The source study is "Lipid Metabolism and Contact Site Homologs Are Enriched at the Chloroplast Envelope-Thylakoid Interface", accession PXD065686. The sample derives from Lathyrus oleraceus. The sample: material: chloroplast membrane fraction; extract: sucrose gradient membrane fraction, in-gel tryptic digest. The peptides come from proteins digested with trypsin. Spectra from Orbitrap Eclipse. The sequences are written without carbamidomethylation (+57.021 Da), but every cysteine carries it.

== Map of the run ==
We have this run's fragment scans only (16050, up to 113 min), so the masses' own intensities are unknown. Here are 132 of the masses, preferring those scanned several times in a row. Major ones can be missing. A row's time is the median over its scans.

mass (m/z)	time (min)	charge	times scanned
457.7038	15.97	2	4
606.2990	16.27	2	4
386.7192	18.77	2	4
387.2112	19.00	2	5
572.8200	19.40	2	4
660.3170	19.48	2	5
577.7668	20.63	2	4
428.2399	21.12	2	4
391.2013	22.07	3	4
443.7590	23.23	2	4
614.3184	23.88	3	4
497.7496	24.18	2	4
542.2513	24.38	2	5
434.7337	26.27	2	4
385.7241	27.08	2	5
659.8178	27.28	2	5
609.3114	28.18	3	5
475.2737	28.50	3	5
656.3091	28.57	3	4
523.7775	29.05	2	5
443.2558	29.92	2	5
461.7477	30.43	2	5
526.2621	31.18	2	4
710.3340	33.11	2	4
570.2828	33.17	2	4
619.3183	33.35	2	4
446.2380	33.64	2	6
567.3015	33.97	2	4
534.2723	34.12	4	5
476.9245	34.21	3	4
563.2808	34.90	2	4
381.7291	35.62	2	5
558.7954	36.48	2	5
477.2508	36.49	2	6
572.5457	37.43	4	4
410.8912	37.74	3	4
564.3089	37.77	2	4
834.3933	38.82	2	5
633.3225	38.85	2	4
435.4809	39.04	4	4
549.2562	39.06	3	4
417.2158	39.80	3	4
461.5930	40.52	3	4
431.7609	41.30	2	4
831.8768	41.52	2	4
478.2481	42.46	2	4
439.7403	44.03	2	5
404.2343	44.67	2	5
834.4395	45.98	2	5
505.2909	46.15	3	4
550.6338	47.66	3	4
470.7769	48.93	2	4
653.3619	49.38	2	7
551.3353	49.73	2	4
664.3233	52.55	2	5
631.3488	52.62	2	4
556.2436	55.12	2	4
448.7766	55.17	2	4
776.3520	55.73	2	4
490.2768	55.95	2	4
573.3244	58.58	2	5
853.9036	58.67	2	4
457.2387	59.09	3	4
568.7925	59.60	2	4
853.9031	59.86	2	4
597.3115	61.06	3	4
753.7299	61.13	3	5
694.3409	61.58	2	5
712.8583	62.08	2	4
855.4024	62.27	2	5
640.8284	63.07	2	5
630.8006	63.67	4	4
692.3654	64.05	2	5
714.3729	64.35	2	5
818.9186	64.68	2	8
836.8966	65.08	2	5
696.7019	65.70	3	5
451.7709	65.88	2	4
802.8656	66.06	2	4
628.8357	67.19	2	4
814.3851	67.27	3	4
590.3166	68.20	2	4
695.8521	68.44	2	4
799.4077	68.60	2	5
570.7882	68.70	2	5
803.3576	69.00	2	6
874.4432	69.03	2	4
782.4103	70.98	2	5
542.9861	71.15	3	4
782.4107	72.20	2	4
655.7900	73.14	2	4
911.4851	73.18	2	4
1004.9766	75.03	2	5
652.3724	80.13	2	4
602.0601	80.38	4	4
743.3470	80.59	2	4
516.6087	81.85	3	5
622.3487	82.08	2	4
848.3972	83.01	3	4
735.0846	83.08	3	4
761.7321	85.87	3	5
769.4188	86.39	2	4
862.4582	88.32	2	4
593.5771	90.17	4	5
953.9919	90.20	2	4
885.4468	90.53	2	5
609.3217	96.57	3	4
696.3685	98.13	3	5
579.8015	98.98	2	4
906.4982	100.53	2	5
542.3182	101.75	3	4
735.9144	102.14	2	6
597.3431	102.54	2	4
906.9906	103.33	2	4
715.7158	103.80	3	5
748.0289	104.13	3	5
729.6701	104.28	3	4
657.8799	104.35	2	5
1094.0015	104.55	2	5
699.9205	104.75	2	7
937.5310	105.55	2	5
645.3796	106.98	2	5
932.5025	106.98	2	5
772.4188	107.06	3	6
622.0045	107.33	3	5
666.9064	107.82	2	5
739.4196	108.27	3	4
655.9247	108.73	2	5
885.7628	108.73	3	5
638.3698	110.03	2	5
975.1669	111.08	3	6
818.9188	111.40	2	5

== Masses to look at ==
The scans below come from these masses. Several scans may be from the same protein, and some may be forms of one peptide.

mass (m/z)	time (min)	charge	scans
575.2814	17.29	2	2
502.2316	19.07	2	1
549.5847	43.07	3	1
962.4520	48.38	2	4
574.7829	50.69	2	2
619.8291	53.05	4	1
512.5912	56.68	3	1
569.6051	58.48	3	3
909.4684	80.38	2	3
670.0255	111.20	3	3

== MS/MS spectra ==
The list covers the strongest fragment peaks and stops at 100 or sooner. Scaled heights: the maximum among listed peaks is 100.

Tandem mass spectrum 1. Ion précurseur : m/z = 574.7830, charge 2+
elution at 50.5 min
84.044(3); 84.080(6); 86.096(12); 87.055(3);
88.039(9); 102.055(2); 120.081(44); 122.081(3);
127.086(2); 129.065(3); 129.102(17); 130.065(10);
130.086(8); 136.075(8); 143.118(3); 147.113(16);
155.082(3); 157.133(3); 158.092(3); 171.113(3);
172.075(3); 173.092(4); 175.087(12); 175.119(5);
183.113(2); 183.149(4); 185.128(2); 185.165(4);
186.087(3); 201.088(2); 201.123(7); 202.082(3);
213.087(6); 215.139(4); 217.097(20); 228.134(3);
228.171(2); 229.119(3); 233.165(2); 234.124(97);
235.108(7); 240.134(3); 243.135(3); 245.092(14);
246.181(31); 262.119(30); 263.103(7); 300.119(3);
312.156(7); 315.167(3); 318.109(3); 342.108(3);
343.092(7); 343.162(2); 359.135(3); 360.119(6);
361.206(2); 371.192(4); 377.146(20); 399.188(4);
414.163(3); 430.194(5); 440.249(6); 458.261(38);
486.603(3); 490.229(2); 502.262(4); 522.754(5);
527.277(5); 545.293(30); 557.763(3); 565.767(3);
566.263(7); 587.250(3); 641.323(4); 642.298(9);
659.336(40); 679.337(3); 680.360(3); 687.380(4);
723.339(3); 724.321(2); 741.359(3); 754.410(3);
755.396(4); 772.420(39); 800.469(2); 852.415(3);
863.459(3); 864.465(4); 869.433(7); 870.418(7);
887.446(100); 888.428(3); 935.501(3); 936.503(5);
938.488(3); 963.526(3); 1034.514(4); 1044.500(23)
Fragment matches: 147.11 y1 | 246.18 y2 | 361.21 y3 | 458.26 y4 | 545.29 y5 | 659.34 y6 | 772.42 y7 | 887.45 y8 | 1034.51 y9 | 262.12 b2 | 377.15 b3 | 490.23 b4 | 129.10 y1-H2O | 130.09 y1-NH3 | 228.17 y2-H2O | 440.25 y4-H2O | 527.28 y5-H2O | 641.32 y6-H2O | 754.41 y7-H2O | 755.40 y7-NH3 | 869.43 y8-H2O | 870.42 y8-NH3 | 245.09 b2-NH3 | 359.14 b3-H2O | 360.12 b3-NH3 | 587.25 b5-NH3 | 87.06 a1 | 234.12 a2 | 201.12 DL-CO internal | 202.08 NS internal | 213.09 PD internal | 228.13 LN internal | 229.12 DL internal | 235.11 FD-CO internal | 263.10 FD internal | 300.12 SPD internal | 312.16 PDV internal | 315.17 LNS internal | 343.16 DLN internal | 399.19 SPDV internal | 414.16 NSPD internal | 430.19 DLNS internal | 84.08 Imm-K-NH3 | 86.10 Imm-L/I | 88.04 Imm-D | 120.08 Imm-F
Assignment: NFDLNSPDVK - very high
Protein: Protein TIC 40, chloroplastic (TIC40, Q8GT66)

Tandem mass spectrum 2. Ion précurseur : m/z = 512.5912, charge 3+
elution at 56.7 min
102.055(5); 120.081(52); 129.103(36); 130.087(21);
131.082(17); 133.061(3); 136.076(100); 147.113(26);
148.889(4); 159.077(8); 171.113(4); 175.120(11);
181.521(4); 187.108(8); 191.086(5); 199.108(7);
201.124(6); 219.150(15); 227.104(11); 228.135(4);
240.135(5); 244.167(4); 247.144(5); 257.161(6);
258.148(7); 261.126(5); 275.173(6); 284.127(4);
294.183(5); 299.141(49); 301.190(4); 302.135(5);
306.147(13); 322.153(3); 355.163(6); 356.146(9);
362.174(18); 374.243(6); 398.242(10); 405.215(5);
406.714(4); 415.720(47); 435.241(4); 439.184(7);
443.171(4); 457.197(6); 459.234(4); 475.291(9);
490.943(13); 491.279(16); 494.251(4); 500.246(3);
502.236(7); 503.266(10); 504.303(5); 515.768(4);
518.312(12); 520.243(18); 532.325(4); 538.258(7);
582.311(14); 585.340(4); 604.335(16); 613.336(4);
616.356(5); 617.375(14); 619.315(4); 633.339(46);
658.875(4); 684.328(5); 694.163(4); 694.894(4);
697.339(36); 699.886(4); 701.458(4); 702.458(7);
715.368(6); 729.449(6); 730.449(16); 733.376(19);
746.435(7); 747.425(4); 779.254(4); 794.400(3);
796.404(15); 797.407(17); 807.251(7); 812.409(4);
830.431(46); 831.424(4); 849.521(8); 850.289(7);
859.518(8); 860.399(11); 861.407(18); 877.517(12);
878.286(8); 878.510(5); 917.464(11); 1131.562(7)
Fragment matches: 147.11 y1 | 275.17 y2 | 374.24 y3 | 475.29 y4 | 604.34 y5 | 733.38 y6 | 830.43 y7 | 415.72 y7^2+ | 917.46 y8 | 459.23 y8^2+ | 1131.56 y10 | 159.08 b2 | 306.15 b3 | 405.22 b4 | 520.24 b5 | 619.32 b6 | 129.10 y1-H2O | 130.09 y1-NH3 | 257.16 y2-H2O | 258.15 y2-NH3 | 715.37 y6-H2O | 406.71 y7-H2O^2+ | 502.24 b5-H2O | 131.08 a2 | 284.13 DVS-H2O internal | 302.14 DVS internal | 356.15 PEE internal | 362.17 FVD internal | 457.20 PEET internal | 684.33 PEETVQ internal | 102.06 Imm-E | 120.08 Imm-F
Assignment: SAFVDVSPEETVQK - very high
Protein: Protein TIC 40, chloroplastic (TIC40, Q8GT66)

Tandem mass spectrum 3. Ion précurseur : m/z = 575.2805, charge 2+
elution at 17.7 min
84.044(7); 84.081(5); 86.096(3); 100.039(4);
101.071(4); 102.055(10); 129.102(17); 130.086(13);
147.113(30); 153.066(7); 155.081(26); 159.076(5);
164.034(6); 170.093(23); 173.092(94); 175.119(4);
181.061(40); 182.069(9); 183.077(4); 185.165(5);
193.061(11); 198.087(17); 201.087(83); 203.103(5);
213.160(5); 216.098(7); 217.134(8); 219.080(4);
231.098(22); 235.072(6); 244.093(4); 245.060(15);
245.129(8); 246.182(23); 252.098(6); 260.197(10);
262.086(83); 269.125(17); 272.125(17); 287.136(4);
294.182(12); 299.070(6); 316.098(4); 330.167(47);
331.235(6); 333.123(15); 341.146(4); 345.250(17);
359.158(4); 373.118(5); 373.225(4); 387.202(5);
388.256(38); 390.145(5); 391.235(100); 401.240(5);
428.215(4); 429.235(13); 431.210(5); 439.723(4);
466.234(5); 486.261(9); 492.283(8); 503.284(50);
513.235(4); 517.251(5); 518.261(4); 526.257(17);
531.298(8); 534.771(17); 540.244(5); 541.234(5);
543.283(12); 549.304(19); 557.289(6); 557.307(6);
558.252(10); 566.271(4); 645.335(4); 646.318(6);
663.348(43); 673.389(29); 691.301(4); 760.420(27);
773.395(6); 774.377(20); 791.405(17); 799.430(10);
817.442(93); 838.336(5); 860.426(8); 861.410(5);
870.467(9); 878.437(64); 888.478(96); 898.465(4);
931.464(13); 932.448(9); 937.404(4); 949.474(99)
Fragment matches: 147.11 y1 | 294.18 y2 | 391.24 y3 | 492.28 y4 | 549.30 y5 | 663.35 y6 | 791.41 y7 | 878.44 y8 | 439.72 y8^2+ | 949.47 y9 | 201.09 b2 | 272.13 b3 | 359.16 b4 | 129.10 y1-H2O | 130.09 y1-NH3 | 373.23 y3-H2O | 531.30 y5-H2O | 645.34 y6-H2O | 646.32 y6-NH3 | 773.40 y7-H2O | 774.38 y7-NH3 | 387.20 y7-H2O^2+ | 860.43 y8-H2O | 861.41 y8-NH3 | 431.21 y8-NH3^2+ | 931.46 y9-H2O | 932.45 y9-NH3 | 466.23 y9-H2O^2+ | 183.08 b2-H2O | 341.15 b4-H2O | 173.09 a2 | 566.27 prec-H2O^2+ | 159.08 AS internal | 198.09 SQ-H2O internal | 216.10 SQ internal | 217.13 PF-CO internal | 245.13 PF internal | 269.13 ASQ-H2O internal | 287.14 ASQ internal | 84.04 Imm-E-H2O | 84.08 Imm-K-NH3 | 101.07 Imm-Q | 102.06 Imm-E
Assignment: AEASQNGTPFK - very high
Protein: Protein TIC 40, chloroplastic (TIC40, Q8GT66)

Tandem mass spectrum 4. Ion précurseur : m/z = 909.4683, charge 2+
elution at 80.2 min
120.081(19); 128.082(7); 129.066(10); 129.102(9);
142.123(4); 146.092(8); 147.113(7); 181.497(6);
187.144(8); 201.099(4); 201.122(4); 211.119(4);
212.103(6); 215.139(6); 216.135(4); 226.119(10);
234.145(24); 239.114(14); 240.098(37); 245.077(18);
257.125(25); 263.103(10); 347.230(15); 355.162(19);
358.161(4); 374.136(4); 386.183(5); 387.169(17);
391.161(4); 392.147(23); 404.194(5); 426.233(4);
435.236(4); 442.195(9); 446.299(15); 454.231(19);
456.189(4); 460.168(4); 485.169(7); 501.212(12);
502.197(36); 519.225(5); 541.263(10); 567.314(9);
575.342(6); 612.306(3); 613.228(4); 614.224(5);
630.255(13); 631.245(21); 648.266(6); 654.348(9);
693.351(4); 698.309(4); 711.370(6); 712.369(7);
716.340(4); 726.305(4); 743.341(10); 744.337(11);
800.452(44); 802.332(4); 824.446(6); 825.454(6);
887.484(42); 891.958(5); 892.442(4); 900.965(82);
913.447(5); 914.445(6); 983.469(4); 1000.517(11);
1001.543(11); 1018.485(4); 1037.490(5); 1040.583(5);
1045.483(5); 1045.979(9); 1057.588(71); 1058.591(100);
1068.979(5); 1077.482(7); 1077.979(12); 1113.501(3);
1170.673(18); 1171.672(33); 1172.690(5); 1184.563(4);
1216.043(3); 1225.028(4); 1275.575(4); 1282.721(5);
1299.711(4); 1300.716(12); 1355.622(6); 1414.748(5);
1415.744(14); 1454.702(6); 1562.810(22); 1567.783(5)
Fragment matches: 147.11 y1 | 234.15 y2 | 347.23 y3 | 446.30 y4 | 575.34 y5 | 800.45 y7 | 887.48 y8 | 1057.59 y10 | 1170.67 y11 | 1299.71 y12 | 1414.75 y13 | 257.13 b2 | 404.19 b3 | 519.23 b4 | 648.27 b5 | 1018.49 b9 | 129.10 y1-H2O | 216.14 y2-H2O | 435.24 y8-H2O^2+ | 239.11 b2-H2O | 240.10 b2-NH3 | 386.18 b3-H2O | 387.17 b3-NH3 | 501.21 b4-H2O | 502.20 b4-NH3 | 630.26 b5-H2O | 743.34 b6-H2O | 913.45 b8-H2O | 1355.62 b12-NH3 | 900.97 prec-NH3^2+ | 201.12 LS internal | 226.12 PQ internal | 245.08 DQ(deam) internal | 263.10 FD internal | 355.16 PQE internal | 358.16 DQ(deam)I internal | 391.16 QFD internal | 392.15 FDQ(deam) internal | 426.23 LSPQ internal | 442.20 SPQE internal | 454.23 PQEV internal | 567.31 PQEVI internal | 654.35 PQEVIS internal | 120.08 Imm-F
Assignment: QQFDQ(deam)IGLSPQEVISK - very high
Protein: Protein TIC 40, chloroplastic (TIC40, Q8GT66)

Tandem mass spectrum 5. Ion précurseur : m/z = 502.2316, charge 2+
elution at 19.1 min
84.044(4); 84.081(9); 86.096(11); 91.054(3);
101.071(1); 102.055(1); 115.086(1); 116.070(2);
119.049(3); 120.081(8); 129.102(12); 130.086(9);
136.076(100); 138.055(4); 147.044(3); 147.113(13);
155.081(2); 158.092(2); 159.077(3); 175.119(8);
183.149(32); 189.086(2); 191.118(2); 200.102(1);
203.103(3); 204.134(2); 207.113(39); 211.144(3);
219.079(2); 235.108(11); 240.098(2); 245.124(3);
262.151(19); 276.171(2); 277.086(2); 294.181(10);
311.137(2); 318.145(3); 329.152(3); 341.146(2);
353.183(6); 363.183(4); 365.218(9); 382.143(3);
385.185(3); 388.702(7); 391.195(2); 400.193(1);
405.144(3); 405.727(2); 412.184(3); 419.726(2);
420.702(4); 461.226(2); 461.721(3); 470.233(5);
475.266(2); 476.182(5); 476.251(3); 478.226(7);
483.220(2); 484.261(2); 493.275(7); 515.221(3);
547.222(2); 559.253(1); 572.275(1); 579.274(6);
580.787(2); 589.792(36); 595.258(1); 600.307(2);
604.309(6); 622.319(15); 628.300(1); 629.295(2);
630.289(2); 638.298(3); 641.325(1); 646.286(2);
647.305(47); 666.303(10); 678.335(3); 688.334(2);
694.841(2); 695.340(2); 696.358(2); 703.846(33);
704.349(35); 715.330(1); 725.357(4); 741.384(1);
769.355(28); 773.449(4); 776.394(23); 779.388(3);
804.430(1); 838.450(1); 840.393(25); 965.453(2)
Fragment matches: 147.11 y1 | 294.18 y2 | 365.22 y3 | 493.28 y4 | 622.32 y5 | 769.36 y6 | 385.19 y6^2+ | 840.39 y7 | 420.70 y7^2+ | 235.11 b2 | 382.14 b3 | 129.10 y1-H2O | 130.09 y1-NH3 | 276.17 y2-H2O | 475.27 y4-H2O | 476.25 y4-NH3 | 353.18 y6-CH4SO^2+ | 776.39 y7-CH4SO | 388.70 y7-CH4SO^2+ | 412.18 y7-NH3^2+ | 318.15 b3-CH4SO | 646.29 b6-CH4SO | 207.11 a2 | 470.23 prec-CH4SO^2+ | 405.14 M(ox)Q(deam)Q internal | 476.18 AM(ox)Q(deam)Q internal | 84.04 Imm-Q-NH3 | 84.08 Imm-K-NH3 | 101.07 Imm-Q | 120.08 Imm-F | 136.08 Imm-Y
Assignment: YAM(ox)Q(deam)QAFK - very high
Protein: Protein TIC 40, chloroplastic (TIC40, Q8GT66)

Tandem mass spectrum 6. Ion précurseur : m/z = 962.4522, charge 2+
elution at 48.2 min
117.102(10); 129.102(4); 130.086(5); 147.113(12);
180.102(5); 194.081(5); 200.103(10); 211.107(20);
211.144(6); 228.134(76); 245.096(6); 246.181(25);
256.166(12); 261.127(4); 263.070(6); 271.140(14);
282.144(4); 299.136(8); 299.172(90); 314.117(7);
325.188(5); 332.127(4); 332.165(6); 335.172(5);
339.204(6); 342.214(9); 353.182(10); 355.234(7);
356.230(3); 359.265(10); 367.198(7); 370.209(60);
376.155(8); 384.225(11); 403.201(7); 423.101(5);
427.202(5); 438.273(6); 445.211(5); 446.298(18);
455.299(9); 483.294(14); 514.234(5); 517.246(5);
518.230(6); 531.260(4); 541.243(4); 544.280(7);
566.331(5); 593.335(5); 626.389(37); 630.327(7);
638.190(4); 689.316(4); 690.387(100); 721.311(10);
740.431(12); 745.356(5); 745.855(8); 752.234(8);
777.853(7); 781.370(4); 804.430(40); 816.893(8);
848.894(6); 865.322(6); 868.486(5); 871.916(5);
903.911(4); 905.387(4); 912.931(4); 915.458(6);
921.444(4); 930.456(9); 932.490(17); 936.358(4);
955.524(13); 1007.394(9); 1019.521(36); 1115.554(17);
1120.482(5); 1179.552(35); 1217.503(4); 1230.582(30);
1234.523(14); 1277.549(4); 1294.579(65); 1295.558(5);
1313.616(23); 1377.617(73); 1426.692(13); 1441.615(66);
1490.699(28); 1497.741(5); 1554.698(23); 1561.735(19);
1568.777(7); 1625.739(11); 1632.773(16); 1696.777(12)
Fragment matches: 147.11 y1 | 246.18 y2 | 359.27 y3 | 446.30 y4 | 593.34 y5 | 690.39 y6 | 804.43 y7 | 932.49 y8 | 1019.52 y9 | 1179.55 y10 | 1294.58 y11 | 1441.62 y12 | 721.31 y12^2+ | 1554.70 y13 | 777.85 y13^2+ | 1625.74 y14 | 1696.78 y15 | 848.89 y15^2+ | 228.13 b2 | 299.17 b3 | 370.21 b4 | 483.29 b5 | 630.33 b6 | 745.36 b7 | 905.39 b8 | 1120.48 b10 | 1234.52 b11 | 129.10 y1-H2O | 130.09 y1-NH3 | 626.39 y6-CH4SO | 740.43 y7-CH4SO | 868.49 y8-CH4SO | 915.46 y8-NH3 | 955.52 y9-CH4SO | 1115.55 y10-CH4SO | 1230.58 y11-CH4SO | 1277.55 y11-NH3 | 1377.62 y12-CH4SO | 689.32 y12-CH4SO^2+ | 1490.70 y13-CH4SO | 745.86 y13-CH4SO^2+ | 1561.74 y14-CH4SO | 1632.77 y15-CH4SO | 816.89 y15-CH4SO^2+ | 903.91 y16-H2O^2+ | 211.11 b2-NH3 | 282.14 b3-NH3 | 353.18 b4-NH3 | 566.33 b6-CH4SO | 1217.50 b11-NH3 | 342.21 a4 | 455.30 a5 | 930.46 prec-CH4SO^2+ | 200.10 QA internal | 245.10 PM(ox) internal | 256.17 AAI internal | 261.13 IM(ox) internal | 263.07 M(ox)D internal | 271.14 QAA internal | 314.12 PM(ox)S-H2O internal | 332.13 PM(ox)S internal | 332.17 AIM(ox) internal | 376.16 IM(ox)D internal | 384.23 QAAI internal | 403.20 AAIM(ox) internal | 423.10 M(ox)DC internal | 445.21 PM(ox)SI internal | 544.28 PM(ox)SIV internal
Assignment: VQAAIM(ox)DCSQNPM(ox)SIVK - very high
Protein: Protein TIC 40, chloroplastic (TIC40, Q8GT66)

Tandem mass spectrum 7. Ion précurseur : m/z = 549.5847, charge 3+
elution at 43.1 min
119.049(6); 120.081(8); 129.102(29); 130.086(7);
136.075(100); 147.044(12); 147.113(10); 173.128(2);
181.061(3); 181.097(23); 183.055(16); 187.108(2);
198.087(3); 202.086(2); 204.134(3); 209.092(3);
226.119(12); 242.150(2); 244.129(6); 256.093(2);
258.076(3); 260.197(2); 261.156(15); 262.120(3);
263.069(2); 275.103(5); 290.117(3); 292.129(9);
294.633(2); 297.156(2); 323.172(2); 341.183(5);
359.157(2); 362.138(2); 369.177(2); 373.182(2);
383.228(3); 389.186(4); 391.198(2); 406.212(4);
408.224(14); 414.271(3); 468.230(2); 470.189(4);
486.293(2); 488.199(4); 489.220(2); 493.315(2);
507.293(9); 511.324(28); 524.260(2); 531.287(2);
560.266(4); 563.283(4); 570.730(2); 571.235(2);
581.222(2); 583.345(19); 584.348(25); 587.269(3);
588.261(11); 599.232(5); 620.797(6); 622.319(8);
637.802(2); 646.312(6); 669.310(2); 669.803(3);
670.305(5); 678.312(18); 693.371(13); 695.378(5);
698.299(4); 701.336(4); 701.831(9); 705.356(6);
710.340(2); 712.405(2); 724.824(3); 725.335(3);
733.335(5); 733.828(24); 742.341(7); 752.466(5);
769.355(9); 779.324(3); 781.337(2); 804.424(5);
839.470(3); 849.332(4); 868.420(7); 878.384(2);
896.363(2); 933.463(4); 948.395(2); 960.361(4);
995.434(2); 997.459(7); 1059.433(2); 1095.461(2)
Fragment matches: 147.11 y1 | 261.16 y2 | 408.22 y3 | 507.29 y4 | 622.32 y5 | 769.36 y6 | 868.42 y7 | 997.46 y8 | 563.28 y9^2+ | 620.80 y10^2+ | 678.31 y11^2+ | 742.34 y12^2+ | 292.13 b2 | 779.32 b6 | 878.38 b7 | 570.73 b9^2+ | 129.10 y1-H2O | 130.09 y1-NH3 | 244.13 y2-NH3 | 391.20 y3-NH3 | 705.36 y6-CH4SO | 804.42 y7-CH4SO | 933.46 y8-CH4SO | 531.29 y9-CH4SO^2+ | 646.31 y11-CH4SO^2+ | 669.31 y11-H2O^2+ | 669.80 y11-NH3^2+ | 710.34 y12-CH4SO^2+ | 733.34 y12-H2O^2+ | 733.83 y12-NH3^2+ | 275.10 b2-NH3 | 262.12 FN internal | 263.07 M(ox)D internal | 359.16 N(deam)DK internal | 362.14 VM(ox)D internal | 488.20 N(deam)DKE internal | 120.08 Imm-F | 136.08 Imm-Y | 571.24 b9^2+ M+1 | 670.31 y11-NH3^2+ M+1
Assignment: YQN(deam)DKEVM(ox)DVFNK - very high
Protein: Protein TIC 40, chloroplastic (TIC40, Q8GT66)

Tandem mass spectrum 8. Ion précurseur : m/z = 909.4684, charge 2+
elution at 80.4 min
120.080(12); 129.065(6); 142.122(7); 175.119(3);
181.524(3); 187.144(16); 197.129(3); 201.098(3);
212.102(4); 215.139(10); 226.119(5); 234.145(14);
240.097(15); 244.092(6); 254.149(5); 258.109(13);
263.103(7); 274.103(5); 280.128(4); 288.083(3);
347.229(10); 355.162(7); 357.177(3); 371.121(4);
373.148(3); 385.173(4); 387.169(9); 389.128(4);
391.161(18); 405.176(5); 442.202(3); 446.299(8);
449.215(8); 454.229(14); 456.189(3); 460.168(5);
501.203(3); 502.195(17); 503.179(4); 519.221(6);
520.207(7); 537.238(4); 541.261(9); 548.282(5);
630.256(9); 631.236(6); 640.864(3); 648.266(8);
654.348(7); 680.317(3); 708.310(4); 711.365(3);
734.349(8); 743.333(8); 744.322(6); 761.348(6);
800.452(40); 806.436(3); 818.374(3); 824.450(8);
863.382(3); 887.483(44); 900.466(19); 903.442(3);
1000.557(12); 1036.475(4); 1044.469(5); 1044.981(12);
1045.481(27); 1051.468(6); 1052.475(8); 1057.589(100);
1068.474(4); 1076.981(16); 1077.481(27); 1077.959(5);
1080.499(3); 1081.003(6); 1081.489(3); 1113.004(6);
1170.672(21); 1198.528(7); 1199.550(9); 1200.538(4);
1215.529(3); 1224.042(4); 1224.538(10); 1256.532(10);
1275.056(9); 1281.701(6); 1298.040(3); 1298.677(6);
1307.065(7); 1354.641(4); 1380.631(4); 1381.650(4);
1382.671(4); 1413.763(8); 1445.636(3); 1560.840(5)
The same precursor as scan 4 and at about the same time. A modification may sit on another residue here, which would move the fragments between the two sites. Shared peaks include scan 4's b5, y2, y3, y4, y7, y8, y10 and y11.
Fragment matches: 234.15 y2 | 347.23 y3 | 446.30 y4 | 800.45 y7 | 887.48 y8 | 1000.56 y9 | 1057.59 y10 | 1170.67 y11 | 1413.76 y13 | 1560.84 y14 | 258.11 b2 | 405.18 b3 | 520.21 b4 | 648.27 b5 | 761.35 b6 | 818.37 b7 | 1281.70 y12-NH3 | 640.86 y12-H2O^2+ | 240.10 b2-H2O | 387.17 b3-H2O | 502.20 b4-H2O | 503.18 b4-NH3 | 630.26 b5-H2O | 631.24 b5-NH3 | 743.33 b6-H2O | 744.32 b6-NH3 | 1354.64 b12-H2O | 900.47 prec-H2O^2+ | 226.12 PQ internal | 244.09 DQ internal | 263.10 FD internal | 355.16 PQE internal | 357.18 DQI internal | 391.16 QFD internal | 454.23 PQEV internal | 519.22 QFDQ internal | 654.35 PQEVIS internal | 120.08 Imm-F
Assignment: Q(deam)QFDQIGLSPQEVISK - low or QQ(deam)FDQIGLSPQEVISK - low
The doubt is over which residue is modified.
Protein: Protein TIC 40, chloroplastic (TIC40, Q8GT66)

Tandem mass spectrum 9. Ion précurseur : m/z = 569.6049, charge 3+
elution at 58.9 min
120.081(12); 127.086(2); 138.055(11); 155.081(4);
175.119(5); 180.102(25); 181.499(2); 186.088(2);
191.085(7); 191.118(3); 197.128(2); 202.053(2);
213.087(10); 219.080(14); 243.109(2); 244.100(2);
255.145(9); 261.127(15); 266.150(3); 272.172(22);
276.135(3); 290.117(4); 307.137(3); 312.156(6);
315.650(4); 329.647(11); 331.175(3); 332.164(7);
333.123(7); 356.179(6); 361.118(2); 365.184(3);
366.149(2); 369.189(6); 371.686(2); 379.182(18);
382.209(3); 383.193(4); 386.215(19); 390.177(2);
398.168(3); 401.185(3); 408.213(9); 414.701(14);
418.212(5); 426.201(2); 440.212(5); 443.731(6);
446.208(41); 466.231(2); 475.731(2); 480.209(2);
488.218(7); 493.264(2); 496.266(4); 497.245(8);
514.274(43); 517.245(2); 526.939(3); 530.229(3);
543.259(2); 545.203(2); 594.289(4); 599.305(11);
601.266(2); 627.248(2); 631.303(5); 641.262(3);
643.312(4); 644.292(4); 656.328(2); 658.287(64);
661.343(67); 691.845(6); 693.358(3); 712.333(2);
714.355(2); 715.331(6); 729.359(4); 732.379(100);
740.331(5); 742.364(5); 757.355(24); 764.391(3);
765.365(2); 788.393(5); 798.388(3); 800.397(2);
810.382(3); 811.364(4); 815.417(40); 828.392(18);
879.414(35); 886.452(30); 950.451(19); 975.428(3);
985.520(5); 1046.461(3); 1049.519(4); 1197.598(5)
Fragment matches: 175.12 y1 | 272.17 y2 | 386.22 y3 | 514.27 y4 | 661.34 y5 | 331.18 y5^2+ | 732.38 y6 | 879.41 y7 | 440.21 y7^2+ | 950.45 y8 | 475.73 y8^2+ | 1049.52 y9 | 631.30 y11^2+ | 261.13 b2 | 332.16 b3 | 446.21 b4 | 543.26 b5 | 658.29 b6 | 757.36 b7 | 828.39 b8 | 975.43 b9 | 1046.46 b10 | 255.15 y2-NH3 | 369.19 y3-NH3 | 496.27 y4-H2O | 497.25 y4-NH3 | 815.42 y7-CH4SO | 408.21 y7-CH4SO^2+ | 886.45 y8-CH4SO | 443.73 y8-CH4SO^2+ | 985.52 y9-CH4SO | 1197.60 y11-CH4SO | 599.31 y11-CH4SO^2+ | 715.33 y13-NH3^2+ | 197.13 b2-CH4SO | 382.21 b4-CH4SO | 594.29 b6-CH4SO | 641.26 b6-NH3 | 693.36 b7-CH4SO | 740.33 b7-NH3 | 764.39 b8-CH4SO | 810.38 b8-H2O | 811.36 b8-NH3 | 418.21 a4 | 729.36 a7 | 800.40 a8 | 186.09 AN internal | 191.09 M(ox)A-CO internal | 213.09 PD internal | 219.08 M(ox)A internal | 243.11 QN internal | 276.14 FQ internal | 290.12 AM(ox)A internal | 312.16 PDV internal | 333.12 M(ox)AN internal | 366.15 M(ox)AF internal | 383.19 PDVA internal | 390.18 FQN internal | 398.17 ANPD internal | 426.20 NPDV internal | 530.23 PDVAM(ox) internal | 601.27 PDVAM(ox)A internal | 120.08 Imm-F
Assignment: IM(ox)ANPDVAM(ox)AFQNPR - very high
Protein: Protein TIC 40, chloroplastic (TIC40, Q8GT66)

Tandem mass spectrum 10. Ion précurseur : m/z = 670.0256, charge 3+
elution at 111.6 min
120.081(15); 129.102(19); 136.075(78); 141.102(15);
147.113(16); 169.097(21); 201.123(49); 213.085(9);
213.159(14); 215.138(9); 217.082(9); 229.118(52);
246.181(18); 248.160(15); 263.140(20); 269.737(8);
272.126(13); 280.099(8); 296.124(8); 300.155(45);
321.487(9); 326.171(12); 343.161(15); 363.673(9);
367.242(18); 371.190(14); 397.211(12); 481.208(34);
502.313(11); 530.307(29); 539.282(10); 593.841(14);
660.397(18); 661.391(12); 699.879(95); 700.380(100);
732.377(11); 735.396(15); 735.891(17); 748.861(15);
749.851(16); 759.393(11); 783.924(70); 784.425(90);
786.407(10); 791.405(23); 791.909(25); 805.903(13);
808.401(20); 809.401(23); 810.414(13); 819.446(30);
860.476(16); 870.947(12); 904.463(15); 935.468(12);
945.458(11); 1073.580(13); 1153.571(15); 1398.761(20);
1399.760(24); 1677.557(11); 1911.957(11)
Fragment matches: 147.11 y1 | 246.18 y2 | 732.38 y6 | 860.48 y7 | 1073.58 y9 | 593.84 y10^2+ | 1398.76 y12 | 699.88 y12^2+ | 735.40 y13^2+ | 783.92 y14^2+ | 819.45 y15^2+ | 229.12 b2 | 300.16 b3 | 371.19 b4 | 539.28 b6 | 935.47 b10 | 129.10 y1-H2O | 201.12 a2 | 272.13 EAA internal | 326.17 PDI internal | 343.16 DIN internal | 397.21 APDI internal | 700.38 y12^2+ M+1 | 784.43 y14^2+ M+1 | 1399.76 y12 M+1
Assignment: VEAAAPAPDINVKEEVEVK - very high
Protein: Protein TIC 40, chloroplastic (TIC40, Q8GT66)
Further peaks fit a co-eluting peptide: RPIYYDEGTRPM(ox)LYDEGLEITK (4+, m/z 669.58): 248.16 y2 | 367.24 b3 | 530.31 b4 | 660.40 y6 | 808.40 b6 | 904.46 y8

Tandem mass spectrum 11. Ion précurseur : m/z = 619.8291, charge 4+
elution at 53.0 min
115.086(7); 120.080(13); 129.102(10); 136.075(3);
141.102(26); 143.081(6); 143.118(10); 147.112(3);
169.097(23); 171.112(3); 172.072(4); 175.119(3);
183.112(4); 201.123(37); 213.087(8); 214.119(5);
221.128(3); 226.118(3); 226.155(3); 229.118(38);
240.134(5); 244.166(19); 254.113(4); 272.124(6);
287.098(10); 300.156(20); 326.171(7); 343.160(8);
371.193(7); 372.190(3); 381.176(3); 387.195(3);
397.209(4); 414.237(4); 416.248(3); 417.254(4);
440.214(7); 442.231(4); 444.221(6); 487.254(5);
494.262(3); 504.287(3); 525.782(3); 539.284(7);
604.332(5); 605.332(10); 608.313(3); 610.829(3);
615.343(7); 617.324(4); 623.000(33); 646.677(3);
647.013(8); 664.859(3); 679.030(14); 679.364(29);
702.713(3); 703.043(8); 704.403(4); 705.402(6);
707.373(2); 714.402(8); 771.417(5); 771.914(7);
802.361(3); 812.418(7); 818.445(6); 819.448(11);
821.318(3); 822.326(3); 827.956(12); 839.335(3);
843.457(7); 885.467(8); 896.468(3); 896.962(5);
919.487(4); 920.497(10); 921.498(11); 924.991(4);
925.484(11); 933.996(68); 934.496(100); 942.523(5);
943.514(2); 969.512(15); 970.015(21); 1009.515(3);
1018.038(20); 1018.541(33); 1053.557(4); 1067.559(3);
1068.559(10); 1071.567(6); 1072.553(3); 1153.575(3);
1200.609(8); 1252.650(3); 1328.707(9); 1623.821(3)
Relative to scan 10, this peptide measures about 468.23 Da heavier. Shared peaks include that scan's b2, b3, b4, b6 and y1. Moved by the same mass, divided by the ion's charge: that scan's y6 to 1200.61 (y10 here), y7 to 1328.71 (y11 here), y10^2+ to 827.96 (y14^2+ here), y12^2+ to 934.00 (y16^2+ here), y13^2+ to 969.51 (y17^2+ here).
Fragment matches: 147.11 y1 | 244.17 y2 | 487.25 y4 | 615.34 y5 | 843.46 y7 | 942.52 y8 | 1071.57 y9 | 1200.61 y10 | 1328.71 y11 | 664.86 y11^2+ | 771.42 y13^2+ | 827.96 y14^2+ | 885.47 y15^2+ | 934.00 y16^2+ | 623.00 y16^3+ | 969.51 y17^2+ | 646.68 y17^3+ | 1018.04 y18^2+ | 679.03 y18^3+ | 1053.56 y19^2+ | 702.71 y19^3+ | 229.12 b2 | 300.16 b3 | 371.19 b4 | 442.23 b5 | 539.28 b6 | 707.37 b8 | 129.10 y1-H2O | 226.16 y2-H2O | 819.45 y14-NH3^2+ | 924.99 y16-H2O^2+ | 1009.52 y18-NH3^2+ | 201.12 a2 | 414.24 a5 | 115.09 AA-CO internal | 141.10 AP-CO internal | 143.08 AA internal | 169.10 AP internal | 213.09 PD internal | 214.12 NV internal | 240.13 AAP internal | 254.11 EAA-H2O internal | 272.12 EAA internal | 326.17 PDI internal | 343.16 DIN internal | 372.19 KNE internal | 381.18 PAPD internal | 397.21 APDI internal | 440.21 PDIN internal | 494.26 PAPDI internal | 679.36 y18^3+ M+1 | 771.91 y13^2+ M+1 | 934.50 y16^2+ M+1 | 970.02 y17^2+ M+1 | 1018.54 y18^2+ M+1
Assignment: VEAAAPAPDINVKEEVEVKNEPK - very high
Protein: Protein TIC 40, chloroplastic (TIC40, Q8GT66)

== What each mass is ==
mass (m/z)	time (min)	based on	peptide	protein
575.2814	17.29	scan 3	AEASQNGTPFK	TIC40
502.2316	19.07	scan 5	YAM(ox)Q(deam)QAFK	TIC40
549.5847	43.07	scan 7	YQN(deam)DKEVM(ox)DVFNK	TIC40
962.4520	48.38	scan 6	VQAAIM(ox)DCSQNPM(ox)SIVK	TIC40
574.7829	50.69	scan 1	NFDLNSPDVK	TIC40
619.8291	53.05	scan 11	VEAAAPAPDINVKEEVEVKNEPK	TIC40
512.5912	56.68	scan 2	SAFVDVSPEETVQK	TIC40
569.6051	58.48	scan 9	IM(ox)ANPDVAM(ox)AFQNPR	TIC40
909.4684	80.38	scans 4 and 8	QQFDQ(deam)IGLSPQEVISK	TIC40
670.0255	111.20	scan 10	VEAAAPAPDINVKEEVEVK	TIC40

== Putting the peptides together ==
- Scans 1, 2, 3, 4, 5, 6, 7, 8, 9, 10 and 11: 10 peptides of Protein TIC 40, chloroplastic (TIC40, Q8GT66). These scans cover residues 126-133, 200-222, 224-237, 259-269 and 354-424 of its 436 residues.